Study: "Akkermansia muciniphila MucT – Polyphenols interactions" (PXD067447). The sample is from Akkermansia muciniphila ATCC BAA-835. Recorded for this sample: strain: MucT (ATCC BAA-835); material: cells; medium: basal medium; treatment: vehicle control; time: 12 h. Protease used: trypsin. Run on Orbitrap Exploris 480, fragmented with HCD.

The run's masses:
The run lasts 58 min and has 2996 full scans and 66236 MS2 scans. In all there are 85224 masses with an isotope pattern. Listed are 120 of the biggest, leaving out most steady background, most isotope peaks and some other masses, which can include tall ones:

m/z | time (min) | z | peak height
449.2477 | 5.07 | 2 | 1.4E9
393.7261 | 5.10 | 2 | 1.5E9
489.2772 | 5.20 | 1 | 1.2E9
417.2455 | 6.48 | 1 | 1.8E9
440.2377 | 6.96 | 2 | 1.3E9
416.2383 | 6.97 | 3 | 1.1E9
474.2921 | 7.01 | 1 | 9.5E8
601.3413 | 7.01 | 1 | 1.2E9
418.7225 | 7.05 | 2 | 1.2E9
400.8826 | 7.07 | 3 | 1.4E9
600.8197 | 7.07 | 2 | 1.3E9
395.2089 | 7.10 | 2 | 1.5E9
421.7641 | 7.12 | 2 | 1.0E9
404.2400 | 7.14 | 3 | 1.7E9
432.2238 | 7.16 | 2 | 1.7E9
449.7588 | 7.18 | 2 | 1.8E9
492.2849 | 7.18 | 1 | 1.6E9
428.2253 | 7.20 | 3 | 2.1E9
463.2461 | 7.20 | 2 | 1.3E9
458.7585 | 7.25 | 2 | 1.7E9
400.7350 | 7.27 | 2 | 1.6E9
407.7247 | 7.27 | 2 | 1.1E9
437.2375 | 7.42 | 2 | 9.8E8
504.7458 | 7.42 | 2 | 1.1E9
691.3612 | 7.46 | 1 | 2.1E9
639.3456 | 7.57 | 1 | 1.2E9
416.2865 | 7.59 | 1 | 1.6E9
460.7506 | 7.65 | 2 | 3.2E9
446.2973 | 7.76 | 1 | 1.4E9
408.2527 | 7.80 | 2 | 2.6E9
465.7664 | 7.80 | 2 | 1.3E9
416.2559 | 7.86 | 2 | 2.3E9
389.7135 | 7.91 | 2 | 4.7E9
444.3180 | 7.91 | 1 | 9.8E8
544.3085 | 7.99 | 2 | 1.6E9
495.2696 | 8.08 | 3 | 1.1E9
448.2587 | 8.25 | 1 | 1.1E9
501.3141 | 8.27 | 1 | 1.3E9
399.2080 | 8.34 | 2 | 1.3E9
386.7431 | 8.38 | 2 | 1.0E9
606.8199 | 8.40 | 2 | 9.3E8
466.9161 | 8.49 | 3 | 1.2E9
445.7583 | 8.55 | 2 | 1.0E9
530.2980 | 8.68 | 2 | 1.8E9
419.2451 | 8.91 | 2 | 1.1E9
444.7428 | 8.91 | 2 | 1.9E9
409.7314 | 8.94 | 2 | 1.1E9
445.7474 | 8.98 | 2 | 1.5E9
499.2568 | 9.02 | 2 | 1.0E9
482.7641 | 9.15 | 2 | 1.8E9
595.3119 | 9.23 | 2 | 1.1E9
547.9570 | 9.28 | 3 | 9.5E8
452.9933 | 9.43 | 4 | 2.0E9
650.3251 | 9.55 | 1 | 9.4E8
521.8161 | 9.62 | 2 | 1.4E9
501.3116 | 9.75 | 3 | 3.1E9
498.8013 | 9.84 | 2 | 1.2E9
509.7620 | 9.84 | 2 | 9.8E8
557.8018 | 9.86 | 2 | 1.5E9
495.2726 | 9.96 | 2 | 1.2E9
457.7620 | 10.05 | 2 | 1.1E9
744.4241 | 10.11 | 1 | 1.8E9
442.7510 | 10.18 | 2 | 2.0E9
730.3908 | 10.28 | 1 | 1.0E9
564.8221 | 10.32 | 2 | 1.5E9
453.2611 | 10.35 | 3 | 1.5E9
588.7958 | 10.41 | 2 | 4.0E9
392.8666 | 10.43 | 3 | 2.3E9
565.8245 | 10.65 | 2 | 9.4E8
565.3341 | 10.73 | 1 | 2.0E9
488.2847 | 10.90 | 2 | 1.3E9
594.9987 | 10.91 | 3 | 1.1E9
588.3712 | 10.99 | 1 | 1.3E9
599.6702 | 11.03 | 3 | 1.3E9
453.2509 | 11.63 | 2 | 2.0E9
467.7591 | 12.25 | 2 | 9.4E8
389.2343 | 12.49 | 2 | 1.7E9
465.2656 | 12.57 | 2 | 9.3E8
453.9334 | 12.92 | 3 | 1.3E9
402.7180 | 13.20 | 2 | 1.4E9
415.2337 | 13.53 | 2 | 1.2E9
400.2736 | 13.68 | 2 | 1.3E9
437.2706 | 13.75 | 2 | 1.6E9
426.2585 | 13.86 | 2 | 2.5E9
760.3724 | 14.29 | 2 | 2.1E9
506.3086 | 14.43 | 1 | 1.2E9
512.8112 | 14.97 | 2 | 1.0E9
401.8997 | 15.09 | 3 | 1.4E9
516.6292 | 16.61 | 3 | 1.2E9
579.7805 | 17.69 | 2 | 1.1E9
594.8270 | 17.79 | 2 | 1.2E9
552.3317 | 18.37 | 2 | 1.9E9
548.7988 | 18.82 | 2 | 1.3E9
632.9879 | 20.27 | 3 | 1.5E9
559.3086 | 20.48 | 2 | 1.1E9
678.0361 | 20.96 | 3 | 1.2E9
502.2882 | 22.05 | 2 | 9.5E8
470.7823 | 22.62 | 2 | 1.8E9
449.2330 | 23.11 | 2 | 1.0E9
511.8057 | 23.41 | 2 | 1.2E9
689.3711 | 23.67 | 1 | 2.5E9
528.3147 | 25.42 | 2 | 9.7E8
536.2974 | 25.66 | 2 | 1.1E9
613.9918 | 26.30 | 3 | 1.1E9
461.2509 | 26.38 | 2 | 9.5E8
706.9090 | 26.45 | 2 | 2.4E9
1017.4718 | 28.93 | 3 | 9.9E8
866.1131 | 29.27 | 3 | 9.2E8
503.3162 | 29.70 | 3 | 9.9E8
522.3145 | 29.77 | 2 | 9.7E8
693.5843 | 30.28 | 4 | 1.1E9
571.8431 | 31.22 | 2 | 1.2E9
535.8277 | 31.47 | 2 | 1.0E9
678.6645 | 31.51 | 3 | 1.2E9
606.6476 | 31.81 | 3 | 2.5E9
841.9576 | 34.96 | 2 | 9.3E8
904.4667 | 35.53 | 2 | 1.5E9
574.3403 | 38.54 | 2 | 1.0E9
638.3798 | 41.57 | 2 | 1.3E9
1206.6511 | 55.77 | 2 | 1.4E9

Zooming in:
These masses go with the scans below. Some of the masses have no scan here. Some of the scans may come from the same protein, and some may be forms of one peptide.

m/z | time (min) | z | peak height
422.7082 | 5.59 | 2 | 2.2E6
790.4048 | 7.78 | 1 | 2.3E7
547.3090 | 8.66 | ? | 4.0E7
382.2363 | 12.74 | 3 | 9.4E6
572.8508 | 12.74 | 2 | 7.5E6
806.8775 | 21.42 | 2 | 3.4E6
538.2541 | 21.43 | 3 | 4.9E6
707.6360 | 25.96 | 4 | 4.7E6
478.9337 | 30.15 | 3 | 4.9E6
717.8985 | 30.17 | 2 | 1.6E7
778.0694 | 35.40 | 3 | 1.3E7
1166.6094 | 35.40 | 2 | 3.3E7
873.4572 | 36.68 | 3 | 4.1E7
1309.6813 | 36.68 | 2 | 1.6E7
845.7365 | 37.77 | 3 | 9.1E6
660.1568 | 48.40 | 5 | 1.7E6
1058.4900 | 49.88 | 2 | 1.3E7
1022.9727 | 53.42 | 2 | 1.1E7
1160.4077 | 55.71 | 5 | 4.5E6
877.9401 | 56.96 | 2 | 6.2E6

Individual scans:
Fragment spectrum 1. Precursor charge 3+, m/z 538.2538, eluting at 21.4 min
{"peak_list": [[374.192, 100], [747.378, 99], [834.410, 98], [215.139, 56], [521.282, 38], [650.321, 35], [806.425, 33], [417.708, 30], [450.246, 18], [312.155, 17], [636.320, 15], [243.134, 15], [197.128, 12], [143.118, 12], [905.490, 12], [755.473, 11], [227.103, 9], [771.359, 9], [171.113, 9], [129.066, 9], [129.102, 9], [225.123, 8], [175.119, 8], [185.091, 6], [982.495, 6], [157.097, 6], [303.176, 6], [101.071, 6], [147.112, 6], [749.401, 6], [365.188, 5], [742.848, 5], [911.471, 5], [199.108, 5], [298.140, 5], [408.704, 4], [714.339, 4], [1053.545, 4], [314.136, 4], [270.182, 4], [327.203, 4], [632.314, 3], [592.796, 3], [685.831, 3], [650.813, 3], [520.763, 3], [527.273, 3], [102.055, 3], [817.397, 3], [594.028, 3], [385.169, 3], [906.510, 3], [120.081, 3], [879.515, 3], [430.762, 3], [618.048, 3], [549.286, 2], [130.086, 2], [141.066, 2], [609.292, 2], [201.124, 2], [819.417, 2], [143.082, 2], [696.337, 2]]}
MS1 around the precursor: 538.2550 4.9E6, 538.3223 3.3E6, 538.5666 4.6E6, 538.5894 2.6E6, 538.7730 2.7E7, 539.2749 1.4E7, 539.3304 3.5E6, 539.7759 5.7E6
Candidate: AGGGADMAASKDACFIK - good, 90%
Protein: HlyD family efflux transporter periplasmic adaptor subunit (Amuc_0359, B2UMZ2)
Peaks accounted for:
m/z 806.425: y7-H2O+
m/z 771.359: y16++
m/z 129.066: b2+
m/z 129.102: y1-H2O+
m/z 982.495: y9+
m/z 101.071: a2+
m/z 147.112: y1+
m/z 742.848: y15++
m/z 911.471: y8+
m/z 714.339: y14++
m/z 1053.545: y10+
m/z 592.796: y11++
m/z 685.831: y13++
m/z 527.273: y10++
m/z 120.081: immonium F
m/z 130.086: y1-NH3+
m/z 696.337: y6+

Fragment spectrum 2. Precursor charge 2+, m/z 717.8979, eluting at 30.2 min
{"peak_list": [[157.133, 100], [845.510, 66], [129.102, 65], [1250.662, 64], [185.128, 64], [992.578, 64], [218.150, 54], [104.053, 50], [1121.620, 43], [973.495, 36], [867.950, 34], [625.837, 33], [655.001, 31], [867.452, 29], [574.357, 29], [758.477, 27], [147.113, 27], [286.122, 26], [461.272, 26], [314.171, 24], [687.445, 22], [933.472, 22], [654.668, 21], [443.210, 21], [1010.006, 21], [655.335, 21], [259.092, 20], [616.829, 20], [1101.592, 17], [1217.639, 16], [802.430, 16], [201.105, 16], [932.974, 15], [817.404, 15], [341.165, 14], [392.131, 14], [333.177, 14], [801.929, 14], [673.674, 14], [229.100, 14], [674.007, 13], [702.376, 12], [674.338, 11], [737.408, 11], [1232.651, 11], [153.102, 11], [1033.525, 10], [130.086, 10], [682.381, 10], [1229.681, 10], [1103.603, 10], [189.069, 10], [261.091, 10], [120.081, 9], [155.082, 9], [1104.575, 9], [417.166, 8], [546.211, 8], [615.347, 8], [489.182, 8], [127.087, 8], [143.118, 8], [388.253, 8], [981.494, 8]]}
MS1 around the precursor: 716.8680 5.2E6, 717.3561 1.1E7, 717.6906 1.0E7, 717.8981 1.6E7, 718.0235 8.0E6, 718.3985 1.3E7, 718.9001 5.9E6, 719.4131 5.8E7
Candidate: AIEEFSAIIKDAK - firm, 99%
Protein: Phosphoglycerate kinase (pgk, B2UKW8)
Peaks accounted for:
m/z 157.133: a2+
m/z 845.510: y8+
m/z 129.102: y1-H2O+
m/z 1250.662: y11+
m/z 185.128: b2+
m/z 992.578: y9+
m/z 218.150: y2+
m/z 1121.620: y10+
m/z 625.837: y11++
m/z 574.357: y5+
m/z 758.477: y7+
m/z 147.113: y1+
m/z 461.272: y4+
m/z 314.171: b3+
m/z 687.445: y6+
m/z 443.210: b4+
m/z 259.092: internal-EE
m/z 616.829: y11-H2O++
m/z 1217.639: b11+
m/z 333.177: y3+
m/z 1232.651: y11-H2O+
m/z 130.086: y1-NH3+
m/z 682.381: y12++
m/z 1103.603: y10-H2O+
m/z 120.081: immonium F
Probable co-eluting peptide: MGPMMEMIKKGVDANEAVAK (3+, m/z 717.36): b2+ 189.069, b3+ 286.122, y4+ 388.253, b4+ 417.166, y7+ 702.376, y8+ 817.404, y10+ 973.495, y11+ 1101.592, y12+ 1229.681

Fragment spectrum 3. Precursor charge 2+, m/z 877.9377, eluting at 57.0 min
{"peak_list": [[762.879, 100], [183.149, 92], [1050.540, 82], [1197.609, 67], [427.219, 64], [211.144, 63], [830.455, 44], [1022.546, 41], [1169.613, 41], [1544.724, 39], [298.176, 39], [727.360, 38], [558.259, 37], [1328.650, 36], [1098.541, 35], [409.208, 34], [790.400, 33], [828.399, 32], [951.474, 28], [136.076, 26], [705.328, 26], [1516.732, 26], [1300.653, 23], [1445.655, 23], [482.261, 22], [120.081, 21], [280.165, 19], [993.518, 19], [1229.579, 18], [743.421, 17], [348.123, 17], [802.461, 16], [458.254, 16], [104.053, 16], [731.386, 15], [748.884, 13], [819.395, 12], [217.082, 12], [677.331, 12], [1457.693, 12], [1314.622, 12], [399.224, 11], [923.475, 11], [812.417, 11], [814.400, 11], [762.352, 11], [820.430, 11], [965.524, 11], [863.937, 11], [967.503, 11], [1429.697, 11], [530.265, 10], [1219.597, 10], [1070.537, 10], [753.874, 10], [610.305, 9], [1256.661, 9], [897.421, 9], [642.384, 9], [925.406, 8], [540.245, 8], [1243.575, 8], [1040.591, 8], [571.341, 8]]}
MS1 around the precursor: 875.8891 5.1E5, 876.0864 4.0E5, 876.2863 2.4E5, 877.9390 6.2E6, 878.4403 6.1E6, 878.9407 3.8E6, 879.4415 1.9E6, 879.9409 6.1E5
Candidate: no peptide assigned

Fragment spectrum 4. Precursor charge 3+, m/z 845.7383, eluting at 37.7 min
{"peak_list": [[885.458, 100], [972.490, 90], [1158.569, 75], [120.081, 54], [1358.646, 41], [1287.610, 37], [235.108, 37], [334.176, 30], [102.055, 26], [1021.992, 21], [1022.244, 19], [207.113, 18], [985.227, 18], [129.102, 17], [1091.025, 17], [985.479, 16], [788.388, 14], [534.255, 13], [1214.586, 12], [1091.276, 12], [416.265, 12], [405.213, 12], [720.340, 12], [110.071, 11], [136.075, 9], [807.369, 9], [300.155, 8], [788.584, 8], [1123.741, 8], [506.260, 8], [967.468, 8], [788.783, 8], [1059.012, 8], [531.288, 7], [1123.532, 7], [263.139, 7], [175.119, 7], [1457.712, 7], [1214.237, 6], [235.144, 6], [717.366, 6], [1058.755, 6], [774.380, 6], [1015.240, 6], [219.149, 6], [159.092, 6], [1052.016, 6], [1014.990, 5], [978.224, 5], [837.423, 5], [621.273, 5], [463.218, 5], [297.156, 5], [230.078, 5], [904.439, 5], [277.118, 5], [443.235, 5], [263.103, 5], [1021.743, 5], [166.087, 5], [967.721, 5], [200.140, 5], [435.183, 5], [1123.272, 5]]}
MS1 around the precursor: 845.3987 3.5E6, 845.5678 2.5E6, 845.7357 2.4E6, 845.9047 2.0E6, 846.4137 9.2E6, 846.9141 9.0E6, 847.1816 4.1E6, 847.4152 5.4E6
Candidate: no peptide assigned
Some peaks fit a peptide that may have been co-isolated: AYVAEWSPAWDAGLR (2+, m/z 846.42): y1+ 175.119, b2+ 235.108, b3+ 334.176, b4+ 405.213, y4+ 416.265, y5+ 531.288, b5+ 534.255, y6+ 717.366, b6+ 720.340, b7+ 807.369, y8+ 885.458, y9+ 972.490, y10+ 1158.569, y11+ 1287.610, y12+ 1358.646, y13+ 1457.712

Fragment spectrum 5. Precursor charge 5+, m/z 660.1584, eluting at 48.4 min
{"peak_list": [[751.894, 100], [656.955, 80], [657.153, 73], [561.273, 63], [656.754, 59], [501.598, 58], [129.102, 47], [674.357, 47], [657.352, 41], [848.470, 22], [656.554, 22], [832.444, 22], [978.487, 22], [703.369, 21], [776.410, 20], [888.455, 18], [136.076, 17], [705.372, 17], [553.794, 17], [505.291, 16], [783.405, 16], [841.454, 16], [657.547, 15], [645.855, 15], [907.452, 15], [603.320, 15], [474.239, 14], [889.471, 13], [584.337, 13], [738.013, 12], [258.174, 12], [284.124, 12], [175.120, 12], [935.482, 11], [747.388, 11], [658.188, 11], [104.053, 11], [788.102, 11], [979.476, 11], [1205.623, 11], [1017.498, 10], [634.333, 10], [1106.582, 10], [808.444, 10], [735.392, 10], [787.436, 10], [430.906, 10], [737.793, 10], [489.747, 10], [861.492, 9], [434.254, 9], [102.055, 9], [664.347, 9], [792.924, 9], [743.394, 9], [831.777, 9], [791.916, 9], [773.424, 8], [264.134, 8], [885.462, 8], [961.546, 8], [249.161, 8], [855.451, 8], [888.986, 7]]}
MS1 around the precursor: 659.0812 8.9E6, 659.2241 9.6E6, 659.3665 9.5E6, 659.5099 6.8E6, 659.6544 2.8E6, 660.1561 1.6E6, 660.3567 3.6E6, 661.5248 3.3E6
Candidate: not identified

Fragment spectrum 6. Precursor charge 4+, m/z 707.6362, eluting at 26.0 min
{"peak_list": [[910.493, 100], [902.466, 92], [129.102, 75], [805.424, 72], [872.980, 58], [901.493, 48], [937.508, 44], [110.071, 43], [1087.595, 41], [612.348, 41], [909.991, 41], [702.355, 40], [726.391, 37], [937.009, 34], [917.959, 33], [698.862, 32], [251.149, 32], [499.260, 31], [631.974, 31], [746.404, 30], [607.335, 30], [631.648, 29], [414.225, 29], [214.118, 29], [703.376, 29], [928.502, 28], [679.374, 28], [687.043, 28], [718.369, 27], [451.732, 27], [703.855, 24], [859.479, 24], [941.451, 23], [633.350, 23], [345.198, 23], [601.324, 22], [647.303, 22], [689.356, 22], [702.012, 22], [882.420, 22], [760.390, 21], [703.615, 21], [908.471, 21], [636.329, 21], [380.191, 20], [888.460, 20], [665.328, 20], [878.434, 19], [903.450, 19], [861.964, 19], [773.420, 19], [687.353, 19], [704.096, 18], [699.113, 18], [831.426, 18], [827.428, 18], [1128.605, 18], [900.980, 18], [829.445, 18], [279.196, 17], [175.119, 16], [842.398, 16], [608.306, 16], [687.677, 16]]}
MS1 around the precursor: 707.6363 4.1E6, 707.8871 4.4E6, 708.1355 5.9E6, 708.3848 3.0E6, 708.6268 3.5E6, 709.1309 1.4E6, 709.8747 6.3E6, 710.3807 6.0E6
Candidate: no confident match

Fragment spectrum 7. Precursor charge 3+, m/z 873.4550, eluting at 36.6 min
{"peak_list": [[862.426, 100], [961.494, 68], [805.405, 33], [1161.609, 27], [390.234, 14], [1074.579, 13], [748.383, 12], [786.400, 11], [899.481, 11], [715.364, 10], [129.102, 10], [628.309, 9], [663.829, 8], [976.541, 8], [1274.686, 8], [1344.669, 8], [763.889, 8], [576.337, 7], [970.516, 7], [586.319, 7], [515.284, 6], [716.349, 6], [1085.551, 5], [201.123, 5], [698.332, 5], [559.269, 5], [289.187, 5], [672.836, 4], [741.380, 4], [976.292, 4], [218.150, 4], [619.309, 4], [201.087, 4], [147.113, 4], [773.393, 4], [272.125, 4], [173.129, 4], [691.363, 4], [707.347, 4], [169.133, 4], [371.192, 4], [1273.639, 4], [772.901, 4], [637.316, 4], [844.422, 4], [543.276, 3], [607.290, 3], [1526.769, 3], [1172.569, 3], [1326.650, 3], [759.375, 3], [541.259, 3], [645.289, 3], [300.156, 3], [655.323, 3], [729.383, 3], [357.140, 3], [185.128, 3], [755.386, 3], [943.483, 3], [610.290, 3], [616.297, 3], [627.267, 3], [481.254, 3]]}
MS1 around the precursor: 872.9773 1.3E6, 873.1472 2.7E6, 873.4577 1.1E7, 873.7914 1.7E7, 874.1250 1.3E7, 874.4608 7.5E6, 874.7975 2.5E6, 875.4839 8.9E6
Candidate: GTKEVAEALADSTAISIVGGGDSVTAAK - firm, 99%
Protein: Phosphoglycerate kinase (pgk, B2UKW8)
Peaks accounted for:
m/z 862.426: y10+
m/z 961.494: y11+
m/z 805.405: y9+
m/z 1161.609: y13+
m/z 390.234: y4+
m/z 1074.579: y12+
m/z 748.383: y8+
m/z 786.400: b8+
m/z 899.481: b9+
m/z 715.364: b7+
m/z 129.102: y1-H2O+
m/z 628.309: b13-H2O++
m/z 663.829: b14-H2O++
m/z 1274.686: y14+
m/z 1344.669: b14+
m/z 763.889: b16-H2O++
m/z 576.337: y6+
m/z 970.516: b10+
m/z 586.319: b6+
m/z 515.284: b5+
m/z 1085.551: b11+
m/z 201.123: y2-NH3+
m/z 698.332: b7-NH3+
m/z 289.187: y3+
m/z 672.836: b14++
m/z 218.150: y2+
m/z 201.087: internal-AE
m/z 147.113: y1+
m/z 272.125: internal-AEA
m/z 691.363: y7+
m/z 371.192: internal-VAEA
m/z 1273.639: b13+
m/z 772.901: b16++
m/z 637.316: b13++
m/z 844.422: y10-H2O+
m/z 543.276: b11++
m/z 1526.769: b16-H2O+
m/z 1172.569: b12+
m/z 1326.650: b14-H2O+
m/z 300.156: internal-EVA
m/z 729.383: b15++
m/z 185.128: internal-AL
m/z 943.483: y11-H2O+
m/z 481.254: y11++

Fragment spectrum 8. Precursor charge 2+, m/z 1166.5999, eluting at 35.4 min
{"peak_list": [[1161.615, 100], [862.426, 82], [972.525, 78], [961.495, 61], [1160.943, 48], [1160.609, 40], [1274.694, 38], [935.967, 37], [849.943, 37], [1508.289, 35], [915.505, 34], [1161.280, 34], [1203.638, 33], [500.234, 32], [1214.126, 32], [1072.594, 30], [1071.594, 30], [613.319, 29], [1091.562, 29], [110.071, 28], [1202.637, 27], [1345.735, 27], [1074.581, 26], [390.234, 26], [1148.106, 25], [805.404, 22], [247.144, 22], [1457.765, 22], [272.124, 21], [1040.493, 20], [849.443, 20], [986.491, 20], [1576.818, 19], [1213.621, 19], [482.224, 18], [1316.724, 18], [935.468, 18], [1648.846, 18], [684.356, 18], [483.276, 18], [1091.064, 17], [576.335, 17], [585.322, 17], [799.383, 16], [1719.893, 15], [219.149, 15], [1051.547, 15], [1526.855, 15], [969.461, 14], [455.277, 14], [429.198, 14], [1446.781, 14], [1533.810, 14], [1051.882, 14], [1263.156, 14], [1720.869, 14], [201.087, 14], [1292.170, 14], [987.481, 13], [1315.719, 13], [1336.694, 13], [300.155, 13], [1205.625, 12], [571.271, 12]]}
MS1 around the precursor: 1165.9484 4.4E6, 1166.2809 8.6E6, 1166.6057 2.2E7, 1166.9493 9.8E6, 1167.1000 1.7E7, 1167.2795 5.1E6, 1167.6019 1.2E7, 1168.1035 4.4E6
Compared with scan 7, this peptide measures about 286.16 Da lighter. Shared peaks include that scan's y4+, y6+, y9+, y10+, y11+, y12+, y13+ and y14+. Shifted by that mass: scan 7's b6+ to 300.155 (b3+ here), b7+ to 429.198 (b4+ here), b8+ to 500.234 (b5+ here), b9+ to 613.319 (b6+ here), b10+ to 684.356 (b7+ here).
Candidate: EVAEALADSTAISIVGGGDSVTAAK - firm, 99%
Protein: Phosphoglycerate kinase (pgk, B2UKW8)
Peaks accounted for:
m/z 1161.615: y13+
m/z 862.426: y10+
m/z 961.495: y11+
m/z 1274.694: y14+
m/z 500.234: b5+
m/z 613.319: b6+
m/z 1345.735: y15+
m/z 1074.581: y12+
m/z 390.234: y4+
m/z 805.404: y9+
m/z 272.124: internal-AEA
m/z 1040.493: b11-H2O+
m/z 482.224: b5-H2O+
m/z 1648.846: y18+
m/z 684.356: b7+
m/z 576.335: y6+
m/z 585.322: a6+
m/z 799.383: b8+
m/z 969.461: b10-H2O+
m/z 429.198: b4+
m/z 1446.781: y16+
m/z 1533.810: y17+
m/z 300.155: b3+
Probable co-eluting peptide: VFVHTNKNFRLPEDGDTPIIMVGPGTGIAPFR (3+, m/z 1165.95): b2+ 247.144, y9+ 915.505, y10+ 972.525, y11+ 1071.594, y12+ 1202.637, y13+ 1315.719

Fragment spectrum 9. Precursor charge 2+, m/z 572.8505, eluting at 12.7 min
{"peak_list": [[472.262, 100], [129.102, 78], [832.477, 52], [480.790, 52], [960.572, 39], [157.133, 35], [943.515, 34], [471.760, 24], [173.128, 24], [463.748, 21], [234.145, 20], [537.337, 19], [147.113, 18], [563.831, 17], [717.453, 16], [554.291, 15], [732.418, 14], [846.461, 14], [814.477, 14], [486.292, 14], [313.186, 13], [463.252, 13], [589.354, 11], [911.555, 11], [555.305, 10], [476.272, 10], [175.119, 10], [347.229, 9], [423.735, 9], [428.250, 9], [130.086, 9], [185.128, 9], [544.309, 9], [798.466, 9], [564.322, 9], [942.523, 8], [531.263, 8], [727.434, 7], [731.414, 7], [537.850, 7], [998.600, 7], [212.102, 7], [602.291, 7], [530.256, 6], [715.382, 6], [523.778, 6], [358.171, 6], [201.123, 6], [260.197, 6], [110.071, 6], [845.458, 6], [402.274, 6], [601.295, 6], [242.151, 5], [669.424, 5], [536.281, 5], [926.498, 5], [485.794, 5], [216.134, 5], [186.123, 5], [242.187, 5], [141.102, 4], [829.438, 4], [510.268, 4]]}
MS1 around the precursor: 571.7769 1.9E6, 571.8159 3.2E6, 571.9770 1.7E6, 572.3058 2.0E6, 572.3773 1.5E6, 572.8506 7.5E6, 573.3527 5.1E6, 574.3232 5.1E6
Candidate: ALKDKIELSK - firm, 99%
Protein: HlyD family efflux transporter periplasmic adaptor subunit (Amuc_0359, B2UMZ2)
Peaks accounted for:
m/z 129.102: y1-H2O+
m/z 832.477: y7+
m/z 480.790: y8++
m/z 960.572: y8+
m/z 157.133: a2+
m/z 234.145: y2+
m/z 537.337: y9++
m/z 147.113: y1+
m/z 717.453: y6+
m/z 589.354: y5+
m/z 911.555: b8+
m/z 476.272: y4+
m/z 347.229: y3+
m/z 428.250: b4+
m/z 130.086: y1-NH3+
m/z 185.128: b2+
m/z 798.466: b7+
m/z 669.424: b6+
m/z 216.134: y2-H2O+

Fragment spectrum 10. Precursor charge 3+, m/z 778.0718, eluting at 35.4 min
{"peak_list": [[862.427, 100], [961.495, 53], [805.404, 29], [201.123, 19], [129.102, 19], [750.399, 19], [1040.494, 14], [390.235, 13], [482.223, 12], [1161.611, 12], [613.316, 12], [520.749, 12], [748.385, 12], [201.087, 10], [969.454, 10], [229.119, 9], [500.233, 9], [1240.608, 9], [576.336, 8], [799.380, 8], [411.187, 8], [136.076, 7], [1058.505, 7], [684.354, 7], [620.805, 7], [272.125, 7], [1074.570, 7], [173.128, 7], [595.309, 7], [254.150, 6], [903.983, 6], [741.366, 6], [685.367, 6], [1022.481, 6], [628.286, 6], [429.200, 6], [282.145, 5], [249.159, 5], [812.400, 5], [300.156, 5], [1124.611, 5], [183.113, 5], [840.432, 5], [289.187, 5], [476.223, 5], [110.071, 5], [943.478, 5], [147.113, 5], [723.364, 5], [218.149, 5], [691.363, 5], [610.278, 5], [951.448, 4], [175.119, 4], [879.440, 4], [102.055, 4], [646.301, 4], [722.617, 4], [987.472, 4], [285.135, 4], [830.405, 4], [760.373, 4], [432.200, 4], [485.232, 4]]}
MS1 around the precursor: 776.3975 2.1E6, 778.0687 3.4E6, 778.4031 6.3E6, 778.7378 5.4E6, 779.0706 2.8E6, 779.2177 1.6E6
Same neutral mass as scan 8, in a different charge state and at about the same time. Recurring here: scan 8's b8+, y4+, y6+, y9+, y10+, y11+, y12+ and y13+.
Candidate: EVAEALADSTAISIVGGGDSVTAAK - firm, 99%
Protein: Phosphoglycerate kinase (pgk, B2UKW8)
Peaks accounted for:
m/z 862.427: y10+
m/z 961.495: y11+
m/z 805.404: y9+
m/z 201.123: a2+
m/z 129.102: y1-H2O+
m/z 1040.494: b11-H2O+
m/z 390.235: y4+
m/z 482.223: b5-H2O+
m/z 1161.611: y13+
m/z 613.316: b6+
m/z 748.385: y8+
m/z 201.087: internal-AE
m/z 969.454: b10-H2O+
m/z 229.119: b2+
m/z 500.233: b5+
m/z 1240.608: b13-H2O+
m/z 576.336: y6+
m/z 799.380: b8+
m/z 411.187: b4-H2O+
m/z 1058.505: b11+
m/z 684.354: b7+
m/z 272.125: internal-AEA
m/z 1074.570: y12+
m/z 595.309: b6-H2O+
m/z 429.200: b4+
m/z 282.145: b3-H2O+
m/z 300.156: b3+
m/z 289.187: y3+
m/z 943.478: y11-H2O+
m/z 147.113: y1+
m/z 218.149: y2+
m/z 691.363: y7+
m/z 102.055: a1+
m/z 987.472: b10+

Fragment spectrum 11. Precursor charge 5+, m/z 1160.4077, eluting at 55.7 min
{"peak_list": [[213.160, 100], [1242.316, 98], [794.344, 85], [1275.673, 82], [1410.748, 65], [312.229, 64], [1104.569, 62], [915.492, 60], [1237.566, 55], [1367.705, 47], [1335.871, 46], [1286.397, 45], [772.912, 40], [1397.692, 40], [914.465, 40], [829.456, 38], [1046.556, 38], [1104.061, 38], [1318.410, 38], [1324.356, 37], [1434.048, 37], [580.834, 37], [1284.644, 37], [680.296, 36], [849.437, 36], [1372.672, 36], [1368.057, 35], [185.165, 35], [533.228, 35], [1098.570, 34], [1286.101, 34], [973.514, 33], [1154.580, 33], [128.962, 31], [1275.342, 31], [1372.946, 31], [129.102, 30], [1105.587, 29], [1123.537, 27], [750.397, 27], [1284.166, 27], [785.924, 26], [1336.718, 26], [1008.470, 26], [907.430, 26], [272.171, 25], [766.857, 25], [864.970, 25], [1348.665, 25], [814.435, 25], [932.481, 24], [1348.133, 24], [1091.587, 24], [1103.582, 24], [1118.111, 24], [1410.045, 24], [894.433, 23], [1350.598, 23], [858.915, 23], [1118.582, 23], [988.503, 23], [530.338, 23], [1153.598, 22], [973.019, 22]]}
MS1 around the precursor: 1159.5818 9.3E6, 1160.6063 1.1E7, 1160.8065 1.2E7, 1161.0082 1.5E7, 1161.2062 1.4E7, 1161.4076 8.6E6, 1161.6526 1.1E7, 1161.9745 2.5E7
Candidate: none found

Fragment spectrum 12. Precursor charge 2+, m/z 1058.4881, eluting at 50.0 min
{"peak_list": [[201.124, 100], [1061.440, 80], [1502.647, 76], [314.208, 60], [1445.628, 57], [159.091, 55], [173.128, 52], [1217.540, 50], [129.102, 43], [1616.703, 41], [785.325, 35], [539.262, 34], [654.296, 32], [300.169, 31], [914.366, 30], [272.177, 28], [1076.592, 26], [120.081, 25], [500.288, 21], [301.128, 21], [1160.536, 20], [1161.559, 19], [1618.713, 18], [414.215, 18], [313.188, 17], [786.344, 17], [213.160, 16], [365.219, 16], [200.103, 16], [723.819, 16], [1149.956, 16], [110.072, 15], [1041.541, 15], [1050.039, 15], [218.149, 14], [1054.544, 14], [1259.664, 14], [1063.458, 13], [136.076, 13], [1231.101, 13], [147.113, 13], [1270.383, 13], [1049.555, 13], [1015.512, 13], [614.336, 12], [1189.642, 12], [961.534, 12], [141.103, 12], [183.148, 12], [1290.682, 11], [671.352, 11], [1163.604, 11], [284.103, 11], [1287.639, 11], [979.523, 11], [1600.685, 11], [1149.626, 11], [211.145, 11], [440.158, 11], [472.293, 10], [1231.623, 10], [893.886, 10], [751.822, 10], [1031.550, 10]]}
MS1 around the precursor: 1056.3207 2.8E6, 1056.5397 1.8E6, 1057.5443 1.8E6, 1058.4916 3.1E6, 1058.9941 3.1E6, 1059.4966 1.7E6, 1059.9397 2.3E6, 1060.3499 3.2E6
Candidate: TVLWNGPMGVFEMDC[Propionamide]FAK - good, 90%
Protein: Phosphoglycerate kinase (pgk, B2UKW8)
Peaks accounted for:
m/z 201.124: b2+
m/z 1061.440: y8+
m/z 1502.647: y13+
m/z 314.208: b3+
m/z 1445.628: y12+
m/z 159.091: immonium W
m/z 173.128: a2+
m/z 1217.540: y10+
m/z 129.102: y1-H2O+
m/z 1616.703: y14+
m/z 785.325: y6+
m/z 539.262: y4+
m/z 654.296: y5+
m/z 300.169: internal-LW
m/z 914.366: y7+
m/z 272.177: internal-LW-CO
m/z 120.081: immonium F
m/z 500.288: b4+
m/z 301.128: internal-WN
m/z 414.215: internal-LWN
m/z 213.160: internal-VL
m/z 365.219: y3+
m/z 218.149: y2+
m/z 147.113: y1+
m/z 614.336: b5+
m/z 671.352: b6+
m/z 472.293: a4+
m/z 751.822: y13++

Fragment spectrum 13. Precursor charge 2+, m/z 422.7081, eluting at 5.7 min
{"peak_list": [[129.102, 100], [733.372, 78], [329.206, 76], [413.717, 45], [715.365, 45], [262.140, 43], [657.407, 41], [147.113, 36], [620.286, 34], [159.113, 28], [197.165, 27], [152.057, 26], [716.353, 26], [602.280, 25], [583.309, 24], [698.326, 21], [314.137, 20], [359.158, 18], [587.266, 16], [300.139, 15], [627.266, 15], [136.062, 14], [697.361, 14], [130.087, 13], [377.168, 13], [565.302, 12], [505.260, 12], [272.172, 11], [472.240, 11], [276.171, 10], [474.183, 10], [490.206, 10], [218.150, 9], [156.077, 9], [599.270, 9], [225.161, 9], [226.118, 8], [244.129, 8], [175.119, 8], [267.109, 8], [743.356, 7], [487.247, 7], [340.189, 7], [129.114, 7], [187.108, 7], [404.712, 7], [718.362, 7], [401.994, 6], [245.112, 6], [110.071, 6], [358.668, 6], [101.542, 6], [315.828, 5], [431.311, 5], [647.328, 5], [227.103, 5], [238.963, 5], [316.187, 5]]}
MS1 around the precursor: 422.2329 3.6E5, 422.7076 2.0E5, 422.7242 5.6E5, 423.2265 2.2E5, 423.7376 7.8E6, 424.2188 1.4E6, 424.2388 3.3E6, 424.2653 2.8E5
Candidate: unassigned

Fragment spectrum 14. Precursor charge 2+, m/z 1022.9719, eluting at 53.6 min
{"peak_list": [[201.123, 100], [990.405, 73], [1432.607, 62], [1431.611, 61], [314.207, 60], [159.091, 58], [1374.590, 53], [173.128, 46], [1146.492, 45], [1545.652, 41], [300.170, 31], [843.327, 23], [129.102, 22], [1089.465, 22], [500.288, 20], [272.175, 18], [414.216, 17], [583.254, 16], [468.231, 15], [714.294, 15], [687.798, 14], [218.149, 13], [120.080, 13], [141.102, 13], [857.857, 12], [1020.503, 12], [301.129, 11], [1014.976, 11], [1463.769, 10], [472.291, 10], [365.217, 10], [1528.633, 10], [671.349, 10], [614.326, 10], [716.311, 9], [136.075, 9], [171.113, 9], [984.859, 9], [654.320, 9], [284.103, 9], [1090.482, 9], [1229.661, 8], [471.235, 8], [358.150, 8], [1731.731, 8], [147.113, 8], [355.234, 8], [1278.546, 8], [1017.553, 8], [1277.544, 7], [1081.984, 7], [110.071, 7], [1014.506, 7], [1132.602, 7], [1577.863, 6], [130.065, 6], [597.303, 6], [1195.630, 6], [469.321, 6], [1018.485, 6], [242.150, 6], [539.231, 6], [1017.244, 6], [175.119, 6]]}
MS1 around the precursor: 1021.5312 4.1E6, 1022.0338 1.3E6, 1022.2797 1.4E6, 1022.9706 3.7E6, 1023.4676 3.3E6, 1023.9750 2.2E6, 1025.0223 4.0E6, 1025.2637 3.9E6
Against scan 12, the neutral mass is about 71.03 Da lighter. The peaks in common include scan 12's b2+, b3+, b4+, b5+, b6+, y1+, y2+ and y3+. Moved by the same mass: scan 12's y4+ to 468.231, y5+ to 583.254, y6+ to 714.294, y7+ to 843.327, y8+ to 990.405.
Candidate: TVLWNGPMGVFEMDCFAK - firm, 99%
Protein: Phosphoglycerate kinase (pgk, B2UKW8)
Peaks accounted for:
m/z 201.123: b2+
m/z 990.405: y8+
m/z 1432.607: y13+ iso1
m/z 1431.611: y13+
m/z 314.207: b3+
m/z 159.091: immonium W
m/z 1374.590: y12+
m/z 173.128: a2+
m/z 1146.492: y10+
m/z 1545.652: y14+
m/z 300.170: internal-LW
m/z 843.327: y7+
m/z 129.102: y1-H2O+
m/z 1089.465: y9+
m/z 500.288: b4+
m/z 272.175: internal-LW-CO
m/z 414.216: internal-LWN
m/z 583.254: y5+
m/z 468.231: y4+
m/z 714.294: y6+
m/z 687.798: y12++
m/z 218.149: y2+
m/z 120.080: immonium F
m/z 857.857: y15-NH3++
m/z 301.129: internal-WN
m/z 472.291: a4+
m/z 365.217: y3+
m/z 1528.633: y14-NH3+
m/z 671.349: b6+
m/z 614.326: b5+
m/z 716.311: y13++
m/z 654.320: b6-NH3+
m/z 471.235: internal-LWNG
m/z 358.150: internal-WNG
m/z 1731.731: y15+
m/z 147.113: y1+
m/z 1278.546: y11+ iso1
m/z 1277.544: y11+
m/z 597.303: b5-NH3+

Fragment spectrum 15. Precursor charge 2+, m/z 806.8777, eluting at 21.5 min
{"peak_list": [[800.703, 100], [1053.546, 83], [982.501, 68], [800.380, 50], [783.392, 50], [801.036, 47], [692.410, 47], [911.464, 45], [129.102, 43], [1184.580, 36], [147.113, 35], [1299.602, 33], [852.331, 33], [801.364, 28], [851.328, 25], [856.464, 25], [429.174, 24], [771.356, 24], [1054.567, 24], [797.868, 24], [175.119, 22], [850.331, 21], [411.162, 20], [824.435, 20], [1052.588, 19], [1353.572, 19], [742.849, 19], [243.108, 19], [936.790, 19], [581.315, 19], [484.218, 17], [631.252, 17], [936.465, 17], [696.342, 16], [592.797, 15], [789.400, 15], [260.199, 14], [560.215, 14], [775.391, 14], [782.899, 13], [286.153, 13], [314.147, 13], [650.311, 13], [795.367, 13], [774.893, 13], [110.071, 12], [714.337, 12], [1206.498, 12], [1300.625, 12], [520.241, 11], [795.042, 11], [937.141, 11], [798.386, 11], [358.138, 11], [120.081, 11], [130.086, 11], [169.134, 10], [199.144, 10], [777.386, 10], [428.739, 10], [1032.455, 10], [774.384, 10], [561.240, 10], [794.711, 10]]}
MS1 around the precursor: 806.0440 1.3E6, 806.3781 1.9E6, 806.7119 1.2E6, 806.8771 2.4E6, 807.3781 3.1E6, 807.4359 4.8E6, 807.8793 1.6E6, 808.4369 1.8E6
The same neutral mass as scan 1, at another charge and at about the same time. The peaks in common include scan 1's y6+, y8+, y9+, y10+, y11++, y14++, y15++ and y16++.
Candidate: AGGGADMAASKDACFIK - firm, 99%
Protein: HlyD family efflux transporter periplasmic adaptor subunit (Amuc_0359, B2UMZ2)
Peaks accounted for:
m/z 1053.546: y10+
m/z 982.501: y9+
m/z 911.464: y8+
m/z 129.102: y1-H2O+
m/z 1184.580: y11+
m/z 147.113: y1+
m/z 1299.602: y12+
m/z 429.174: b6+
m/z 771.356: y16++
m/z 797.868: p-H2O++
m/z 411.162: b6-H2O+
m/z 824.435: y7+
m/z 1353.572: b15+
m/z 742.849: y15++
m/z 243.108: b4+
m/z 581.315: y5+
m/z 631.252: b8+
m/z 696.342: y6+
m/z 592.797: y11++
m/z 260.199: y2+
m/z 560.215: b7+
m/z 286.153: a5+
m/z 314.147: b5+
m/z 650.311: y12++
m/z 714.337: y14++
m/z 1206.498: b14+
m/z 120.081: immonium F
m/z 130.086: y1-NH3+
m/z 1032.455: b12+

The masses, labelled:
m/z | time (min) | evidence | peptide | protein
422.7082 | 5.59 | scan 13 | unassigned | -
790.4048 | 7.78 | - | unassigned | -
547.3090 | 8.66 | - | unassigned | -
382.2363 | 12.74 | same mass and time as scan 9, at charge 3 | ALKDKIELSK | HlyD family efflux transporter periplasmic adaptor subunit (B2UMZ2)
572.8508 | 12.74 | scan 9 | ALKDKIELSK | HlyD family efflux transporter periplasmic adaptor subunit (B2UMZ2)
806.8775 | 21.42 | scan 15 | AGGGADMAASKDACFIK | HlyD family efflux transporter periplasmic adaptor subunit (B2UMZ2)
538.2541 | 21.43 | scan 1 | AGGGADMAASKDACFIK | HlyD family efflux transporter periplasmic adaptor subunit (B2UMZ2)
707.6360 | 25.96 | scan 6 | unassigned | -
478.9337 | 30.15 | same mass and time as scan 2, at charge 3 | AIEEFSAIIKDAK | pgk
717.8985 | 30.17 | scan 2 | AIEEFSAIIKDAK | pgk
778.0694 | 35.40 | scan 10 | EVAEALADSTAISIVGGGDSVTAAK | pgk
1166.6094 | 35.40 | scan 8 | EVAEALADSTAISIVGGGDSVTAAK | pgk
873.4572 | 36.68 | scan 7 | GTKEVAEALADSTAISIVGGGDSVTAAK | pgk
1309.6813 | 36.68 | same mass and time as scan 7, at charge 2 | GTKEVAEALADSTAISIVGGGDSVTAAK | pgk
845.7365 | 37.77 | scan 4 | unassigned | -
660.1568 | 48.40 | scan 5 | unassigned | -
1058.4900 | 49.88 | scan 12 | TVLWNGPMGVFEMDC[Propionamide]FAK | pgk
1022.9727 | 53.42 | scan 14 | TVLWNGPMGVFEMDCFAK | pgk
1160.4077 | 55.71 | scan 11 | unassigned | -
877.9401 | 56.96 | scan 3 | unassigned | -

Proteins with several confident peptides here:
- Scans 1, 9 and 15: 2 peptides of HlyD family efflux transporter periplasmic adaptor subunit (Amuc_0359, B2UMZ2). These scans cover residues 45-61 and 166-175 of its 368 residues.
- Scans 2, 7, 8, 10, 12 and 14: 4 peptides of Phosphoglycerate kinase (pgk, B2UKW8). These scans cover residues 304-362 of its 403 residues.